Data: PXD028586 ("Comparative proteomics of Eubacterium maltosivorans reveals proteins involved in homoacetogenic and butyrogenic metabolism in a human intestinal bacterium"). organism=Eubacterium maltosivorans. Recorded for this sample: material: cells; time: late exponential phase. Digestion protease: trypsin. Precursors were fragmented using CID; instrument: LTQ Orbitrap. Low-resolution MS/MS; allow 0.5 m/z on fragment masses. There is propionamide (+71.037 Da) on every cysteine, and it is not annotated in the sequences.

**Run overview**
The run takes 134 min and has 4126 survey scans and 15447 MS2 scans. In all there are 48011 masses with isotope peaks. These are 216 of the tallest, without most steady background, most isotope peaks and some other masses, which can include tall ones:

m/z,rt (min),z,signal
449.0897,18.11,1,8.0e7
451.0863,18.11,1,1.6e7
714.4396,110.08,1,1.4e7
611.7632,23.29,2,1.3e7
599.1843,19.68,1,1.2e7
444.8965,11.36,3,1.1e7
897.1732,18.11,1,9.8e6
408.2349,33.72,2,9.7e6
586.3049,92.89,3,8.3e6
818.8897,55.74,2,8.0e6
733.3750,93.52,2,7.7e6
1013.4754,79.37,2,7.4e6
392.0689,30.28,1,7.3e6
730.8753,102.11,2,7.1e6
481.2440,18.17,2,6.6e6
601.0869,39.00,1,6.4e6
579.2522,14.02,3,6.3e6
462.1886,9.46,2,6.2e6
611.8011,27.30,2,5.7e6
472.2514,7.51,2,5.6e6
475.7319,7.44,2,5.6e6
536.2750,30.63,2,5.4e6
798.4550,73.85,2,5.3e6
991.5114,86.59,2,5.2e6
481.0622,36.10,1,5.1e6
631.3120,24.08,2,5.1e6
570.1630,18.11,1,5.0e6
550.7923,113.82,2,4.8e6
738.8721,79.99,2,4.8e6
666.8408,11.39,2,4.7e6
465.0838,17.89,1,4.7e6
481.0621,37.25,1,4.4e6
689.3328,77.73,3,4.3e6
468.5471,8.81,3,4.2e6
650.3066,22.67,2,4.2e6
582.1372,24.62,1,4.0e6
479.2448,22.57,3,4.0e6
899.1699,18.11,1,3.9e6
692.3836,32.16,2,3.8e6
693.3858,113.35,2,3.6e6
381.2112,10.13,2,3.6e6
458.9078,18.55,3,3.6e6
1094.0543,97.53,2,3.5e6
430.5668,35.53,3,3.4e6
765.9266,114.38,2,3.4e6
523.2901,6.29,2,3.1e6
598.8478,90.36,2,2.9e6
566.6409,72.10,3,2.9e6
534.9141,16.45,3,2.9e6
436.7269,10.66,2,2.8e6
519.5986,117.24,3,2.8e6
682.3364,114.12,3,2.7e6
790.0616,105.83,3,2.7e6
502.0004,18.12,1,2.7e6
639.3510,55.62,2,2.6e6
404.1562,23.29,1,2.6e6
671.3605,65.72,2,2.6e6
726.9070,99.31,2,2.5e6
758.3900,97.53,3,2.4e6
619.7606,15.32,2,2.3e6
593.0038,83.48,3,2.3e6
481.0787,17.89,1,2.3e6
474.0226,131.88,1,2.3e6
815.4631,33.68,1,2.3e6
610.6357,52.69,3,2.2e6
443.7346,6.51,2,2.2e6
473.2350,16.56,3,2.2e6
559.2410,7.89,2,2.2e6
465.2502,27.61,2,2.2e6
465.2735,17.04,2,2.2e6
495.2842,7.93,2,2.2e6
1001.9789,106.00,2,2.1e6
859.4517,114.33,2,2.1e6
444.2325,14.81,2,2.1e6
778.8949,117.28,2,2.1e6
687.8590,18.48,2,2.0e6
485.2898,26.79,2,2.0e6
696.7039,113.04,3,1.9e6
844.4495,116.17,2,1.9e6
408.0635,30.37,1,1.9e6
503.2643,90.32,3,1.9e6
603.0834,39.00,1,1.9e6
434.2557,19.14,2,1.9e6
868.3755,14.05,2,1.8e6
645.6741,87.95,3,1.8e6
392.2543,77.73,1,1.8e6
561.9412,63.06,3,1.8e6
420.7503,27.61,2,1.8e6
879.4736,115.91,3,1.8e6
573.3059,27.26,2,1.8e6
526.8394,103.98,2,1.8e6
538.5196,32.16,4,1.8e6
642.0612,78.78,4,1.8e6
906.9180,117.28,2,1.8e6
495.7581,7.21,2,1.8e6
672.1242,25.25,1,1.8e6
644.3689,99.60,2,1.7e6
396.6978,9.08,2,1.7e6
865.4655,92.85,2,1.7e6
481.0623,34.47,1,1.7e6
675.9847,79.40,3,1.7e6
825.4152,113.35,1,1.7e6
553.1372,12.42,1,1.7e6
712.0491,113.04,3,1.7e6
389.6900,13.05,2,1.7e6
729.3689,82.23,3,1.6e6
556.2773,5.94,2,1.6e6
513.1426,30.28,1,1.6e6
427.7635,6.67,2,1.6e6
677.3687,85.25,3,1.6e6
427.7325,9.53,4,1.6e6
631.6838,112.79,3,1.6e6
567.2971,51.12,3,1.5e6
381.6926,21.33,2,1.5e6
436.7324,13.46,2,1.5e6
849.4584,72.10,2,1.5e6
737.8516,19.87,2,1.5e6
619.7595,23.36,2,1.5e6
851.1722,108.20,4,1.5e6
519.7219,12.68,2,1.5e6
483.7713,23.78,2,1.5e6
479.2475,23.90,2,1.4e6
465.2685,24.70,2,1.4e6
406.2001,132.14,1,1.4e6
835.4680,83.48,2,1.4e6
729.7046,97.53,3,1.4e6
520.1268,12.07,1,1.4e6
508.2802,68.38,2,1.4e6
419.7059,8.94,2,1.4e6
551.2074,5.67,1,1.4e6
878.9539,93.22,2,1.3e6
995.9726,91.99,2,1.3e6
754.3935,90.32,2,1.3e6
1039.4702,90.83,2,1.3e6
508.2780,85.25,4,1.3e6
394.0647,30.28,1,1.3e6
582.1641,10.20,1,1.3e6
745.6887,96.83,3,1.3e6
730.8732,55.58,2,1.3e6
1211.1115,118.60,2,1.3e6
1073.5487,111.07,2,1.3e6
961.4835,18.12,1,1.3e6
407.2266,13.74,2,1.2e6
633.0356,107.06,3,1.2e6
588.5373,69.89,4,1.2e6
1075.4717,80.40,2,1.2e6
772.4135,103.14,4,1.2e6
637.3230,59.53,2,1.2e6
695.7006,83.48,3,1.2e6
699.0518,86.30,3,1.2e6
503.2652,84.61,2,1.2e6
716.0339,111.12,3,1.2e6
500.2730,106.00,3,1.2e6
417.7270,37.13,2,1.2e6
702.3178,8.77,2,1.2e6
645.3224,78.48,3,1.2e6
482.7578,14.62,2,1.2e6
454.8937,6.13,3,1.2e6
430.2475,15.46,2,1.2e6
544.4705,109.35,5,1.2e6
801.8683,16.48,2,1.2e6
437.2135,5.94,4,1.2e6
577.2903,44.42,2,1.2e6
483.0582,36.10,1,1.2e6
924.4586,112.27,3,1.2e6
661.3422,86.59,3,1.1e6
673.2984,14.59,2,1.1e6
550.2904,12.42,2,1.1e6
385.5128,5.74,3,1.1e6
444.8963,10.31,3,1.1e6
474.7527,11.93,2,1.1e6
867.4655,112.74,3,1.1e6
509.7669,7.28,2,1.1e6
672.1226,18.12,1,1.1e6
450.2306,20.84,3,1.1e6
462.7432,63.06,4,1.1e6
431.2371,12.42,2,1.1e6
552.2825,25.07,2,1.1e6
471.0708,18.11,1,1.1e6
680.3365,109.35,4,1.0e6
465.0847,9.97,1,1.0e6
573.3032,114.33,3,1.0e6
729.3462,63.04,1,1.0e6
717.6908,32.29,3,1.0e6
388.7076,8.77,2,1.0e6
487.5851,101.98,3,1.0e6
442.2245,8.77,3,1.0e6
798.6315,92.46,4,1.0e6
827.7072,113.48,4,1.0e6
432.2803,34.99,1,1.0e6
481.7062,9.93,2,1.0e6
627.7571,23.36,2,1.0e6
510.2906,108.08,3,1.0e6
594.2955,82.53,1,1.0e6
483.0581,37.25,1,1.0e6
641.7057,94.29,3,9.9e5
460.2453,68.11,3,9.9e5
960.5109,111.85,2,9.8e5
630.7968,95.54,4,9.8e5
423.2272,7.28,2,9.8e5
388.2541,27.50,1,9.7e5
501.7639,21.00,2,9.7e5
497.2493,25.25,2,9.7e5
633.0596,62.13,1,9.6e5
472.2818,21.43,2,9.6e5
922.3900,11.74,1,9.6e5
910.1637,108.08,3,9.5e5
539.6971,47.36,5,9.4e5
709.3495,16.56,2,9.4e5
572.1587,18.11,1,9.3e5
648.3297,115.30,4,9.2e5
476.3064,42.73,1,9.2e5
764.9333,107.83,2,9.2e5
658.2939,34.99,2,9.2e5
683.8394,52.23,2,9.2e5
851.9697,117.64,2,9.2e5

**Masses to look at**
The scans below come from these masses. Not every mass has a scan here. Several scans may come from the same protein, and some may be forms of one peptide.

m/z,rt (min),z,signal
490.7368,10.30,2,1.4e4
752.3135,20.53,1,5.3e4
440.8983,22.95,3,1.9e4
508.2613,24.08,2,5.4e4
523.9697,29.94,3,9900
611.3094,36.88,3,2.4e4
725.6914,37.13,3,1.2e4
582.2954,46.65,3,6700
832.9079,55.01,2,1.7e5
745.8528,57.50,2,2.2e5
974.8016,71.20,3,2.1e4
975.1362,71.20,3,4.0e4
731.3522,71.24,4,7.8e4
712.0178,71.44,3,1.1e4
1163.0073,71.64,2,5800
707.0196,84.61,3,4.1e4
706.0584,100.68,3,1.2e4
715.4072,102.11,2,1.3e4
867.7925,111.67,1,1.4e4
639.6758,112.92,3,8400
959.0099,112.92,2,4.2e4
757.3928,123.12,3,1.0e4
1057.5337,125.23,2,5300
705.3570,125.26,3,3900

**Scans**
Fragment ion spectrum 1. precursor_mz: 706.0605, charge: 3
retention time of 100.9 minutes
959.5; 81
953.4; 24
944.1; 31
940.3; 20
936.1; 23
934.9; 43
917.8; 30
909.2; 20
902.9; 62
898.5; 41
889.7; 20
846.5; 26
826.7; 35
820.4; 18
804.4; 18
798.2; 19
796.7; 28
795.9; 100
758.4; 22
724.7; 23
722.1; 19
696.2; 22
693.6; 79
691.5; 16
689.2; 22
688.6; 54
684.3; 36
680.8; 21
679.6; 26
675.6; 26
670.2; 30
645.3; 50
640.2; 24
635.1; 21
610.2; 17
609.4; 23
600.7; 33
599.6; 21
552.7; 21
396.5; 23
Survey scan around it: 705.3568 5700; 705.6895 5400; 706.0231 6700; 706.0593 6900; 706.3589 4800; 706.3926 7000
Matched peaks:
795.9  y15^2
959.5  y18^2
902.9  y17^2
898.5  b9
675.6  y12^2
846.5  y16^2
640.2  y18^3
798.2  b16-18^2
Sequences that fit:
- VVILTPSGMVPIPGNHSLER	probable
Source protein: Diol dehydratase reactivase subunit alpha (CPZ25_010705, A0A4P9CAF4)

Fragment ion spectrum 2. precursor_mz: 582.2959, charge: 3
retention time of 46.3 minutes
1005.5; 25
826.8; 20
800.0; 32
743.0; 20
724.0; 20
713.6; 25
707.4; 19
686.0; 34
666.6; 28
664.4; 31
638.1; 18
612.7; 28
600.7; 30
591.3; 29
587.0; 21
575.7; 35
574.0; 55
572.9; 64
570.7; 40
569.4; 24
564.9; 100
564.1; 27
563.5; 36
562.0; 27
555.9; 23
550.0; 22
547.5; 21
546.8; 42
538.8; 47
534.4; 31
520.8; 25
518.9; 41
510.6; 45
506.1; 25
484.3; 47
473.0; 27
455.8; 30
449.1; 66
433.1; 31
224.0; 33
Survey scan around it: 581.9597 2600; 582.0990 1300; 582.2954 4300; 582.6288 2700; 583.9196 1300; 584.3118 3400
Matched peaks:
484.3  y4-18
686.0  b12^2
713.6  y6
743.0  b13^2
Sequences that fit:
- QVMSNLTEQNPQNIK picked at isotope +1	possible
Source protein: Diol dehydratase reactivase subunit alpha (CPZ25_010705, A0A4P9CAF4), if the peptide is right

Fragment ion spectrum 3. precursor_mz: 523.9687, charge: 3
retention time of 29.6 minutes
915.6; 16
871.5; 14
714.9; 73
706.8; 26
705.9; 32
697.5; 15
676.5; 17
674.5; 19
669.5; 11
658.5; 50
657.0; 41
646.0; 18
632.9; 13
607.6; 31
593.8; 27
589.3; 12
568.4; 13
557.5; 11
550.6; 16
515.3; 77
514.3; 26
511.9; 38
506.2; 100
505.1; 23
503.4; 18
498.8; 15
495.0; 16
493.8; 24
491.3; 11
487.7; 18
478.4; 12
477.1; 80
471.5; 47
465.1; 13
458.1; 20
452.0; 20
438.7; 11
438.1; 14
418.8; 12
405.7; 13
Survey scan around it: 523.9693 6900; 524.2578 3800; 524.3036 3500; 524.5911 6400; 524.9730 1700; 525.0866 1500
Matched peaks:
471.5  y13^3
657.0  y12^2
607.6  y11^2
514.3  y4-17
871.5  y8
Sequences that fit:
- SAVVIKTPAGDVKER	likely
Source protein: Diol dehydratase reactivase subunit alpha (CPZ25_010705, A0A4P9CAF4), if the peptide is right

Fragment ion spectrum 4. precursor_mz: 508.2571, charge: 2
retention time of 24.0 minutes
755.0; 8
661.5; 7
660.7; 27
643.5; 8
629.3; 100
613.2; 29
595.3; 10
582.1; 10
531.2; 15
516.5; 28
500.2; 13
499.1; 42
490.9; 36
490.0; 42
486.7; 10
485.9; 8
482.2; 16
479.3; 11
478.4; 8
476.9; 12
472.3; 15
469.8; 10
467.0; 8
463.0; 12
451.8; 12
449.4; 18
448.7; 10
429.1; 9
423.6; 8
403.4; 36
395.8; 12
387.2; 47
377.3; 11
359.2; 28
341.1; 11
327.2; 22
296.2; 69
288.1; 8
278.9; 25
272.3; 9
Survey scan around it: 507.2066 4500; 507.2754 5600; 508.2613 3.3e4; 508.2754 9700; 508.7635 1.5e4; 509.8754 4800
Matched peaks:
629.3  y5
387.2  b4
499.1  precursor-18^2
403.4  y3
613.2  b6
482.2  b5-18
595.3  b6-18
288.1  b3
Sequences that fit:
- DDGVLINNR	probable
Source protein: Diol dehydratase reactivase subunit alpha (CPZ25_010705, A0A4P9CAF4)

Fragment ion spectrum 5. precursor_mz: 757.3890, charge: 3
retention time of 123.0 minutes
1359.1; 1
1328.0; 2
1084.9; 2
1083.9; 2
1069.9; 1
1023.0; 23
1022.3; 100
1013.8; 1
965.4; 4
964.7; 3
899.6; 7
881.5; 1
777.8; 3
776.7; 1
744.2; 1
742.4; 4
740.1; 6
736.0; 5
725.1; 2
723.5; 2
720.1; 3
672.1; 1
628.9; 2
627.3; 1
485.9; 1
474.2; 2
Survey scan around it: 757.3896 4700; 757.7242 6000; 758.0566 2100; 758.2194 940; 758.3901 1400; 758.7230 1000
Matched peaks:
1022.3  y18^2
742.4  y13^2
964.7  y17^2
474.2  b4
Sequences that fit:
- NIDMDAQLIAENIAGQLERR	probable
Source protein: Small ribosomal subunit protein uS3 (rpsC, A0A4P9C8C9)

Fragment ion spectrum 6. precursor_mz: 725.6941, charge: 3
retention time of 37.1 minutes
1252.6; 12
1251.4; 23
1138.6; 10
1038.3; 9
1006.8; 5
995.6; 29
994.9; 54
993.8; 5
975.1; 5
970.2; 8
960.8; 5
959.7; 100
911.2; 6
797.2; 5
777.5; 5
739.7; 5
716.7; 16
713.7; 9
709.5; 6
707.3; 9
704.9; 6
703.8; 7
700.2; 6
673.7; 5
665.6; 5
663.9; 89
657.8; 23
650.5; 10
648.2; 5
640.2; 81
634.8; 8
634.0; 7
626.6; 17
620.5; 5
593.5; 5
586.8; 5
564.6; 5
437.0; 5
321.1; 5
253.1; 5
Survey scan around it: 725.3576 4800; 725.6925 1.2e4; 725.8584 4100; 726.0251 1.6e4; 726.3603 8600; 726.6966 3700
Matched peaks:
959.7  y19^2
663.9  y20^3
640.2  y19^3
994.9  y20^2
657.8  y20-18^3
650.5  y6
911.2  y18^2
620.5  b13^2
739.7  y15^2
593.5  y5
Sequences that fit:
- SVAPVEDVKGEAGTNAGGM[+15.9949]LEK	probable
Source protein: Diol dehydratase reactivase subunit alpha (CPZ25_010705, A0A4P9CAF4)

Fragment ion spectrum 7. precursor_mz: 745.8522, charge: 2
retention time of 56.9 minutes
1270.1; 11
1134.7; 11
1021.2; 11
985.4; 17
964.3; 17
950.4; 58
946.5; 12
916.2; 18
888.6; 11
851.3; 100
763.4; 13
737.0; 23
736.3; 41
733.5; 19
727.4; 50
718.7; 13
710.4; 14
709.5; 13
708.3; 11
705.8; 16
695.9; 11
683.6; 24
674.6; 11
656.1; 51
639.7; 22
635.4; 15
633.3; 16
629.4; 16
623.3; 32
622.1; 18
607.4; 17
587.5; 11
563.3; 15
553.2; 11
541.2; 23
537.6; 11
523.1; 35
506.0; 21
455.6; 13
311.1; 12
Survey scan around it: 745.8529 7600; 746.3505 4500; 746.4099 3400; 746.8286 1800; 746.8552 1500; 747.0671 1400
Matched peaks:
851.3  y7
950.4  y8
727.4  b7
623.3  b6-17
541.2  b5
737.0  precursor-18^2
985.4  b9
710.4  b7-17
Sequences that fit:
- ENILAVSEEEDSR	confident
Source protein: Small ribosomal subunit protein uS3 (rpsC, A0A4P9C8C9)

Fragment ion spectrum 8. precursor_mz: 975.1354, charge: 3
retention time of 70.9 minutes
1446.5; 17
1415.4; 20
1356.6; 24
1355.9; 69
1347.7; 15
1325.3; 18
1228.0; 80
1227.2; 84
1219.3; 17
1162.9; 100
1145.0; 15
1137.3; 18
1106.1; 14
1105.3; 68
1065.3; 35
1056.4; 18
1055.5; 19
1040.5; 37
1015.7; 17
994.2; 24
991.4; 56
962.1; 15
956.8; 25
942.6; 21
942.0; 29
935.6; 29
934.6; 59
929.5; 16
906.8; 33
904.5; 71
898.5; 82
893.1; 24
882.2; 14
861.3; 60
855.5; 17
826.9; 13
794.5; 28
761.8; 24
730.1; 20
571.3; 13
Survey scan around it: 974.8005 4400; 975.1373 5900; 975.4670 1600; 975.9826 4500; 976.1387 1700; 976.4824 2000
Matched peaks:
1162.9  y20^2
1227.2  y21^2
904.5  y23^3
1355.9  y23^2
1105.3  y19^2
861.3  y22^3
934.6  y16^2
991.4  y17^2
1040.5  y18^2
1065.3  b18^2
942.0  y24^3
794.5  y7
761.8  y13^2
942.6  b8
1055.5  b9
882.2  y15-18^2
Sequences that fit:
- VLEKEDEVLSEEEQERADEVQYGAK picked at isotope +1	likely
- VLEKEDEVLSEEEQ[+0.9840]ERADEVQYGAK	unlikely
Deamidation and a 13C precursor both add about 1 Da.
Source protein: Uncharacterized protein (CPZ25_013940, A0A4P9CC11)

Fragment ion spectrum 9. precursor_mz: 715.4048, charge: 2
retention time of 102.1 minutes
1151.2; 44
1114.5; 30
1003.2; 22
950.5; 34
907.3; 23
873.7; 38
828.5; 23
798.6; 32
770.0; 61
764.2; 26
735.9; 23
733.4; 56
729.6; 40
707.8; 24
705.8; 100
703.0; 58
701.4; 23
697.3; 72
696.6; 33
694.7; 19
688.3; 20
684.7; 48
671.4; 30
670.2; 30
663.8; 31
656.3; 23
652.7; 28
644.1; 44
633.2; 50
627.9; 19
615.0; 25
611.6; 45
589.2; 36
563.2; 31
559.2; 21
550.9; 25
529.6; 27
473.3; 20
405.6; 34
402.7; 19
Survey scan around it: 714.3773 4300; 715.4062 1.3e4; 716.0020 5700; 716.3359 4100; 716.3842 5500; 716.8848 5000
Matched peaks: none made
Sequences that fit: none found

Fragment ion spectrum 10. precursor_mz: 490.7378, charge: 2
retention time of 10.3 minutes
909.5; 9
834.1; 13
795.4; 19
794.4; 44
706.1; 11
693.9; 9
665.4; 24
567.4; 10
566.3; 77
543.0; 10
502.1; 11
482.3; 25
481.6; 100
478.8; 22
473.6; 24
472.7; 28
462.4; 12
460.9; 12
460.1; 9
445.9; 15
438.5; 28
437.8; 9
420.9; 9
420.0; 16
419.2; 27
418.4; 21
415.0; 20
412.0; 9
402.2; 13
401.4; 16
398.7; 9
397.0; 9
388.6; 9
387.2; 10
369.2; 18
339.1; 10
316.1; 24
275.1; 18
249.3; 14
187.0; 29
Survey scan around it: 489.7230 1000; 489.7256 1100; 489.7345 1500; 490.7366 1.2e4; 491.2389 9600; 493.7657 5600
Matched peaks:
481.6  precursor-18^2
566.3  y5
794.4  y7
187.0  b2
316.1  b3
665.4  y6
415.0  b4
795.4  y7 iso1
275.1  y3
706.1  b6
567.4  y5 iso1
909.5  y8
Sequences that fit:
- ADEVQYGAK	confident
Source protein: Uncharacterized protein (CPZ25_013940, A0A4P9CC11)

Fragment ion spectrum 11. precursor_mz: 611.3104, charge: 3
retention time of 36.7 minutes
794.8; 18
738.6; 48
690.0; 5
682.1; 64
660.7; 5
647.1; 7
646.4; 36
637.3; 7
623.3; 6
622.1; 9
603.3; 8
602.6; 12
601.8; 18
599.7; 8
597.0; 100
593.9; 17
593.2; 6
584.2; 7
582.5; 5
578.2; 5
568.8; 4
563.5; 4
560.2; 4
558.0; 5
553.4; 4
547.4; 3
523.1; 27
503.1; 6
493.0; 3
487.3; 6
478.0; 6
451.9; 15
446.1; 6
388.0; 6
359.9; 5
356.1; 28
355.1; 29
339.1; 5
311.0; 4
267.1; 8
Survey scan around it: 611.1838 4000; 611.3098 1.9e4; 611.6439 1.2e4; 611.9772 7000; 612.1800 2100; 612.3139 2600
Matched peaks:
597.0  y10^2
682.1  y12^2
738.6  y13^2
646.4  y11^2
794.8  y14^2
603.3  y5
339.1  b3-18
Sequences that fit:
- ENILAVSEEEDSRGKR	confident
Source protein: Small ribosomal subunit protein uS3 (rpsC, A0A4P9C8C9)

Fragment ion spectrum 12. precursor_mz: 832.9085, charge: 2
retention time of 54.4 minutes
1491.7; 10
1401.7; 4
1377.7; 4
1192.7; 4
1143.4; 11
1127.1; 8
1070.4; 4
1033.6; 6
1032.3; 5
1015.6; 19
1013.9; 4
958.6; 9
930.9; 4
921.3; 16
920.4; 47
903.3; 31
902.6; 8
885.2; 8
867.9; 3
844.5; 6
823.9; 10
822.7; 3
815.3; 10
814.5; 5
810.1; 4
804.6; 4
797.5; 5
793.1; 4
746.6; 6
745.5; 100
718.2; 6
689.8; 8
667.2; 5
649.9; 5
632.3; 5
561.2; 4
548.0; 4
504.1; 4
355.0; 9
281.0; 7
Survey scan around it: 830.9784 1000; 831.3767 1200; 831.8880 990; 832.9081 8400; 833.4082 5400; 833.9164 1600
Matched peaks:
745.5  y6
920.4  b9
903.3  b9-17
1015.6  y9
921.3  b9 iso1
1143.4  y10
823.9  precursor-18^2
958.6  y8
689.8  y12^2
902.6  b9-18
746.6  y6 iso1
844.5  y7
718.2  y13^2
632.3  b6-18
504.1  b5-18
Sequences that fit:
- TEGYAQGNVPMQTLR	confident
Source protein: Small ribosomal subunit protein uS3 (rpsC, A0A4P9C8C9)

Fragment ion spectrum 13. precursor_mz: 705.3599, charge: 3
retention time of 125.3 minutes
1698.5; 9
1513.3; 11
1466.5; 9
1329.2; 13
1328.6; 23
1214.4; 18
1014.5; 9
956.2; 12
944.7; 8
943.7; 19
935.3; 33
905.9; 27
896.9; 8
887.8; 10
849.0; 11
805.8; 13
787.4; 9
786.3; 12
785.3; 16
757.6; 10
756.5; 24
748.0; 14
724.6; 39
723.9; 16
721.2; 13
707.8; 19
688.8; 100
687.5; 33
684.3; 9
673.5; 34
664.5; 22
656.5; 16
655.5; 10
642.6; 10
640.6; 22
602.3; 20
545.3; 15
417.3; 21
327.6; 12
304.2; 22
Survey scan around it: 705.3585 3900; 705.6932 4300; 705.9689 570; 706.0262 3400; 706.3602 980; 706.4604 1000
Matched peaks:
673.5  y6
905.9  b17^2
1328.6  b12
304.2  y2
417.3  y3
602.3  y5
1214.4  b11
785.3  b15^2
545.3  y4
748.0  b14-18^2
721.2  b13^2
1014.5  b9
896.9  b17-18^2
Sequences that fit:
- NIDMDAQLIAENIAGQLER	confident
Source protein: Small ribosomal subunit protein uS3 (rpsC, A0A4P9C8C9)

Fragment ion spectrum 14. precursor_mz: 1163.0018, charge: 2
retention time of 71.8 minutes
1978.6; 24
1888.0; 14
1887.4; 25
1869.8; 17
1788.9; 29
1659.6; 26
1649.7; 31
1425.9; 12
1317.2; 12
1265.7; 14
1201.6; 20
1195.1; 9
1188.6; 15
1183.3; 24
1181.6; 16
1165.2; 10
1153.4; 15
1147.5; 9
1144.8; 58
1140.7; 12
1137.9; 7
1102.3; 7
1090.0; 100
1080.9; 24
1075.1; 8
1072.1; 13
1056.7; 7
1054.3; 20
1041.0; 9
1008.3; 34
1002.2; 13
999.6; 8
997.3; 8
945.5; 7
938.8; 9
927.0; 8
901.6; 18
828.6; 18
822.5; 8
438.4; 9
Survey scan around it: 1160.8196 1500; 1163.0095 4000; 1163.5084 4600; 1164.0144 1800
Matched peaks:
1090.0  b18^2
1008.3  y9
1788.9  b15
1659.6  b14
1869.8  b16-18
1188.6  b10
1265.7  y11
1888.0  b16
1041.0  y18^2
438.4  y4
927.0  y16^2
999.6  b17-18^2
Sequences that fit:
- EDEVLSEEEQERADEVQYGA	probable
Source protein: Uncharacterized protein (CPZ25_013940, A0A4P9CC11)

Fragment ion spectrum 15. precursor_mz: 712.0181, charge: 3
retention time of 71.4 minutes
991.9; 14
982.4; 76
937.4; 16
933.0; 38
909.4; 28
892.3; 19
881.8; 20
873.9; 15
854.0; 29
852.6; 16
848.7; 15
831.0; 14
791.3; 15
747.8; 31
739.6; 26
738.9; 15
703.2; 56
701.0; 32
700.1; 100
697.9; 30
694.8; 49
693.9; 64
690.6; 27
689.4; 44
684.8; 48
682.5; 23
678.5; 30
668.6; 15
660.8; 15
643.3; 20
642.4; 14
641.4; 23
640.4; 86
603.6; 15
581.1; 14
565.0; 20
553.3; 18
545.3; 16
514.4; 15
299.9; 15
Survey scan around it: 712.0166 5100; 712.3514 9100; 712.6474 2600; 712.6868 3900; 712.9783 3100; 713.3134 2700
Matched peaks:
640.4  y6
689.4  b13-18^2
747.8  b14^2
909.4  y9
641.4  y6 iso1
553.3  y5
852.6  y8
738.9  b14-18^2
791.3  b7
Sequences that fit:
- YTDGKPEFLSSGIVSTTGM[+15.9949]K	probable
Source protein: Diol dehydratase reactivase subunit alpha (CPZ25_010705, A0A4P9CAF4)

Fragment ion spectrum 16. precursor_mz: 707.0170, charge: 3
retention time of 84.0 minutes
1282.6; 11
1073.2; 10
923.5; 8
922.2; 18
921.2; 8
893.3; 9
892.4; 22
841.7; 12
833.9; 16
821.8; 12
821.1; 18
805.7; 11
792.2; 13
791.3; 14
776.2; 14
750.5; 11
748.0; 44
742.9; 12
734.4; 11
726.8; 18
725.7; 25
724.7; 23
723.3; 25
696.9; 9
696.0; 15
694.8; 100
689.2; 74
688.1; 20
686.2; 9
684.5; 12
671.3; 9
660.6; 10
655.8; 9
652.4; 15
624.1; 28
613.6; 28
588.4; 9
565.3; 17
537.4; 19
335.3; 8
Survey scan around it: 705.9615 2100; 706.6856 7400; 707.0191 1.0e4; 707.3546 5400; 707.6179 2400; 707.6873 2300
Matched peaks:
689.2  b13-18^2
748.0  b14^2
613.6  b11^2
624.1  y6
723.3  y7
892.4  b17^2
537.4  y5
565.3  b5
791.3  b7 or b15^2
841.7  y16^2 or b16^2
1282.6  b12
921.2  b18^2
335.3  y3
Sequences that fit:
- YTDGKPEFLSSGIVSTTGMK picked at isotope +1	confident
Source protein: Diol dehydratase reactivase subunit alpha (CPZ25_010705, A0A4P9CAF4)

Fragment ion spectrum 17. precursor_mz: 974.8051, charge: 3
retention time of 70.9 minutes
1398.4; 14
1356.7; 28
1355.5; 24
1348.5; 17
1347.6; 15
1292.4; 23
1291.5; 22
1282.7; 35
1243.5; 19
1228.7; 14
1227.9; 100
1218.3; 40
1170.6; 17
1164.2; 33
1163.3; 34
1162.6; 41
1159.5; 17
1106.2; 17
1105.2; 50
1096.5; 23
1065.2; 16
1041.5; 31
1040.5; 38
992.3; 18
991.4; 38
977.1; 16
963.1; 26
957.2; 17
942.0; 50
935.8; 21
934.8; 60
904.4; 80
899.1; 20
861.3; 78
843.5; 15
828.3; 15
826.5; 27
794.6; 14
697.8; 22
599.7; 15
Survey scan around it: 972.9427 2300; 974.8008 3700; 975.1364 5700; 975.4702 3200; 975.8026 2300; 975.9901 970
Matched peaks:
904.4  y23^3
861.3  y22^3
934.8  y16^2
1105.2  y19^2
942.0  y24^3
1162.6  y20^2
1040.5  y18^2
991.4  y17^2
826.5  y14^2
963.1  b16-18^2
1355.5  y23^2
697.8  y12^2
1291.5  y22^2
1243.5  b21^2 or a11
1065.2  b18^2
843.5  b7
794.6  y7
Sequences that fit:
- VLEKEDEVLSEEEQERADEVQYGAK	probable
Source protein: Uncharacterized protein (CPZ25_013940, A0A4P9CC11)

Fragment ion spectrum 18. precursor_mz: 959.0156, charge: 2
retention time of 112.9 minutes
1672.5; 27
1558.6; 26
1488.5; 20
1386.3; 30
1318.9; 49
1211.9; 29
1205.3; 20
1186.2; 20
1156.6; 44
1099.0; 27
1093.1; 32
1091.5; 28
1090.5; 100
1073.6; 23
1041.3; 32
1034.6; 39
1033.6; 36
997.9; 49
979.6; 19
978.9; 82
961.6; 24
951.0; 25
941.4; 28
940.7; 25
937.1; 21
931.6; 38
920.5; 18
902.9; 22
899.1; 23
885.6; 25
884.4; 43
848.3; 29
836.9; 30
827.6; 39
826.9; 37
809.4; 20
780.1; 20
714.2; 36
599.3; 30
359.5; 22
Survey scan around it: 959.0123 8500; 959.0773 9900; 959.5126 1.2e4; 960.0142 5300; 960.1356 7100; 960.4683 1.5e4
Matched peaks:
1090.5  y11
1318.9  y13
1156.6  b12
884.4  b9
827.6  b8
714.2  b7
1033.6  y10
599.3  b6
836.9  y17^2
848.3  y8
1091.5  y11 iso1
1558.6  b16
885.6  b9 iso1
1073.6  y11-17
809.4  b8-18
1488.5  y15
Sequences that fit:
- MIIAGIDIGNASTETALAR	confident
Source protein: Diol dehydratase reactivase subunit alpha (CPZ25_010705, A0A4P9CAF4)

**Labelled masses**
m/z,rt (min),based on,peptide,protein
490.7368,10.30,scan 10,ADEVQYGAK,Uncharacterized protein (A0A4P9CC11)
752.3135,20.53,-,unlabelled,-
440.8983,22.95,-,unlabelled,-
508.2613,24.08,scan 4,DDGVLINNR,Diol dehydratase reactivase subunit alpha (A0A4P9CAF4)
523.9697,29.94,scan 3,SAVVIKTPAGDVKER (uncertain),"Diol dehydratase reactivase subunit alpha (A0A4P9CAF4), if the peptide is right"
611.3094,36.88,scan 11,ENILAVSEEEDSRGKR,rpsC
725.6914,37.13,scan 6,SVAPVEDVKGEAGTNAGGM[+15.9949]LEK,Diol dehydratase reactivase subunit alpha (A0A4P9CAF4)
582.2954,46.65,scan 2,QVMSNLTEQNPQNIK picked at isotope +1 (uncertain),"Diol dehydratase reactivase subunit alpha (A0A4P9CAF4), if the peptide is right"
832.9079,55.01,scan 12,TEGYAQGNVPMQTLR,rpsC
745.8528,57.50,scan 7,ENILAVSEEEDSR,rpsC
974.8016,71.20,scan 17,VLEKEDEVLSEEEQERADEVQYGAK,Uncharacterized protein (A0A4P9CC11)
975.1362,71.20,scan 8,VLEKEDEVLSEEEQERADEVQYGAK picked at isotope +1 (uncertain),Uncharacterized protein (A0A4P9CC11)
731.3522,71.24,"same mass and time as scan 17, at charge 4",VLEKEDEVLSEEEQERADEVQYGAK,Uncharacterized protein (A0A4P9CC11)
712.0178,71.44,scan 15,YTDGKPEFLSSGIVSTTGM[+15.9949]K,Diol dehydratase reactivase subunit alpha (A0A4P9CAF4)
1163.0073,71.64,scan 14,EDEVLSEEEQERADEVQYGA,Uncharacterized protein (A0A4P9CC11)
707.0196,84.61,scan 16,YTDGKPEFLSSGIVSTTGMK picked at isotope +1,Diol dehydratase reactivase subunit alpha (A0A4P9CAF4)
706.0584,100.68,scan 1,VVILTPSGMVPIPGNHSLER,Diol dehydratase reactivase subunit alpha (A0A4P9CAF4)
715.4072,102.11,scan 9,unlabelled,-
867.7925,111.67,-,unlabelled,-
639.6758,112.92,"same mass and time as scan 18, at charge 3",MIIAGIDIGNASTETALAR,Diol dehydratase reactivase subunit alpha (A0A4P9CAF4)
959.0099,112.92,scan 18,MIIAGIDIGNASTETALAR,Diol dehydratase reactivase subunit alpha (A0A4P9CAF4)
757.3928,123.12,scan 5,NIDMDAQLIAENIAGQLERR,rpsC
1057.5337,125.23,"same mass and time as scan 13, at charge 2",NIDMDAQLIAENIAGQLER,rpsC
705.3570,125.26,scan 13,NIDMDAQLIAENIAGQLER,rpsC

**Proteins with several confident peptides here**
- Scans 1, 4, 6, 15, 16 and 18: 5 peptides of Diol dehydratase reactivase subunit alpha (CPZ25_010705, A0A4P9CAF4). These scans cover residues 1-39, 164-172, 288-309 and 495-514 of its 604 residues. Scans 2 and 3 may belong here too.
- Scans 5, 7, 11, 12 and 13: 5 peptides of Small ribosomal subunit protein uS3 (rpsC, A0A4P9C8C9). These scans cover residues 108-127, 165-179 and 212-227 of its 240 residues.
- Scans 8, 10, 14 and 17: 3 peptides of Uncharacterized protein (CPZ25_013940, A0A4P9CC11). These scans cover residues 41-65 of its 68 residues.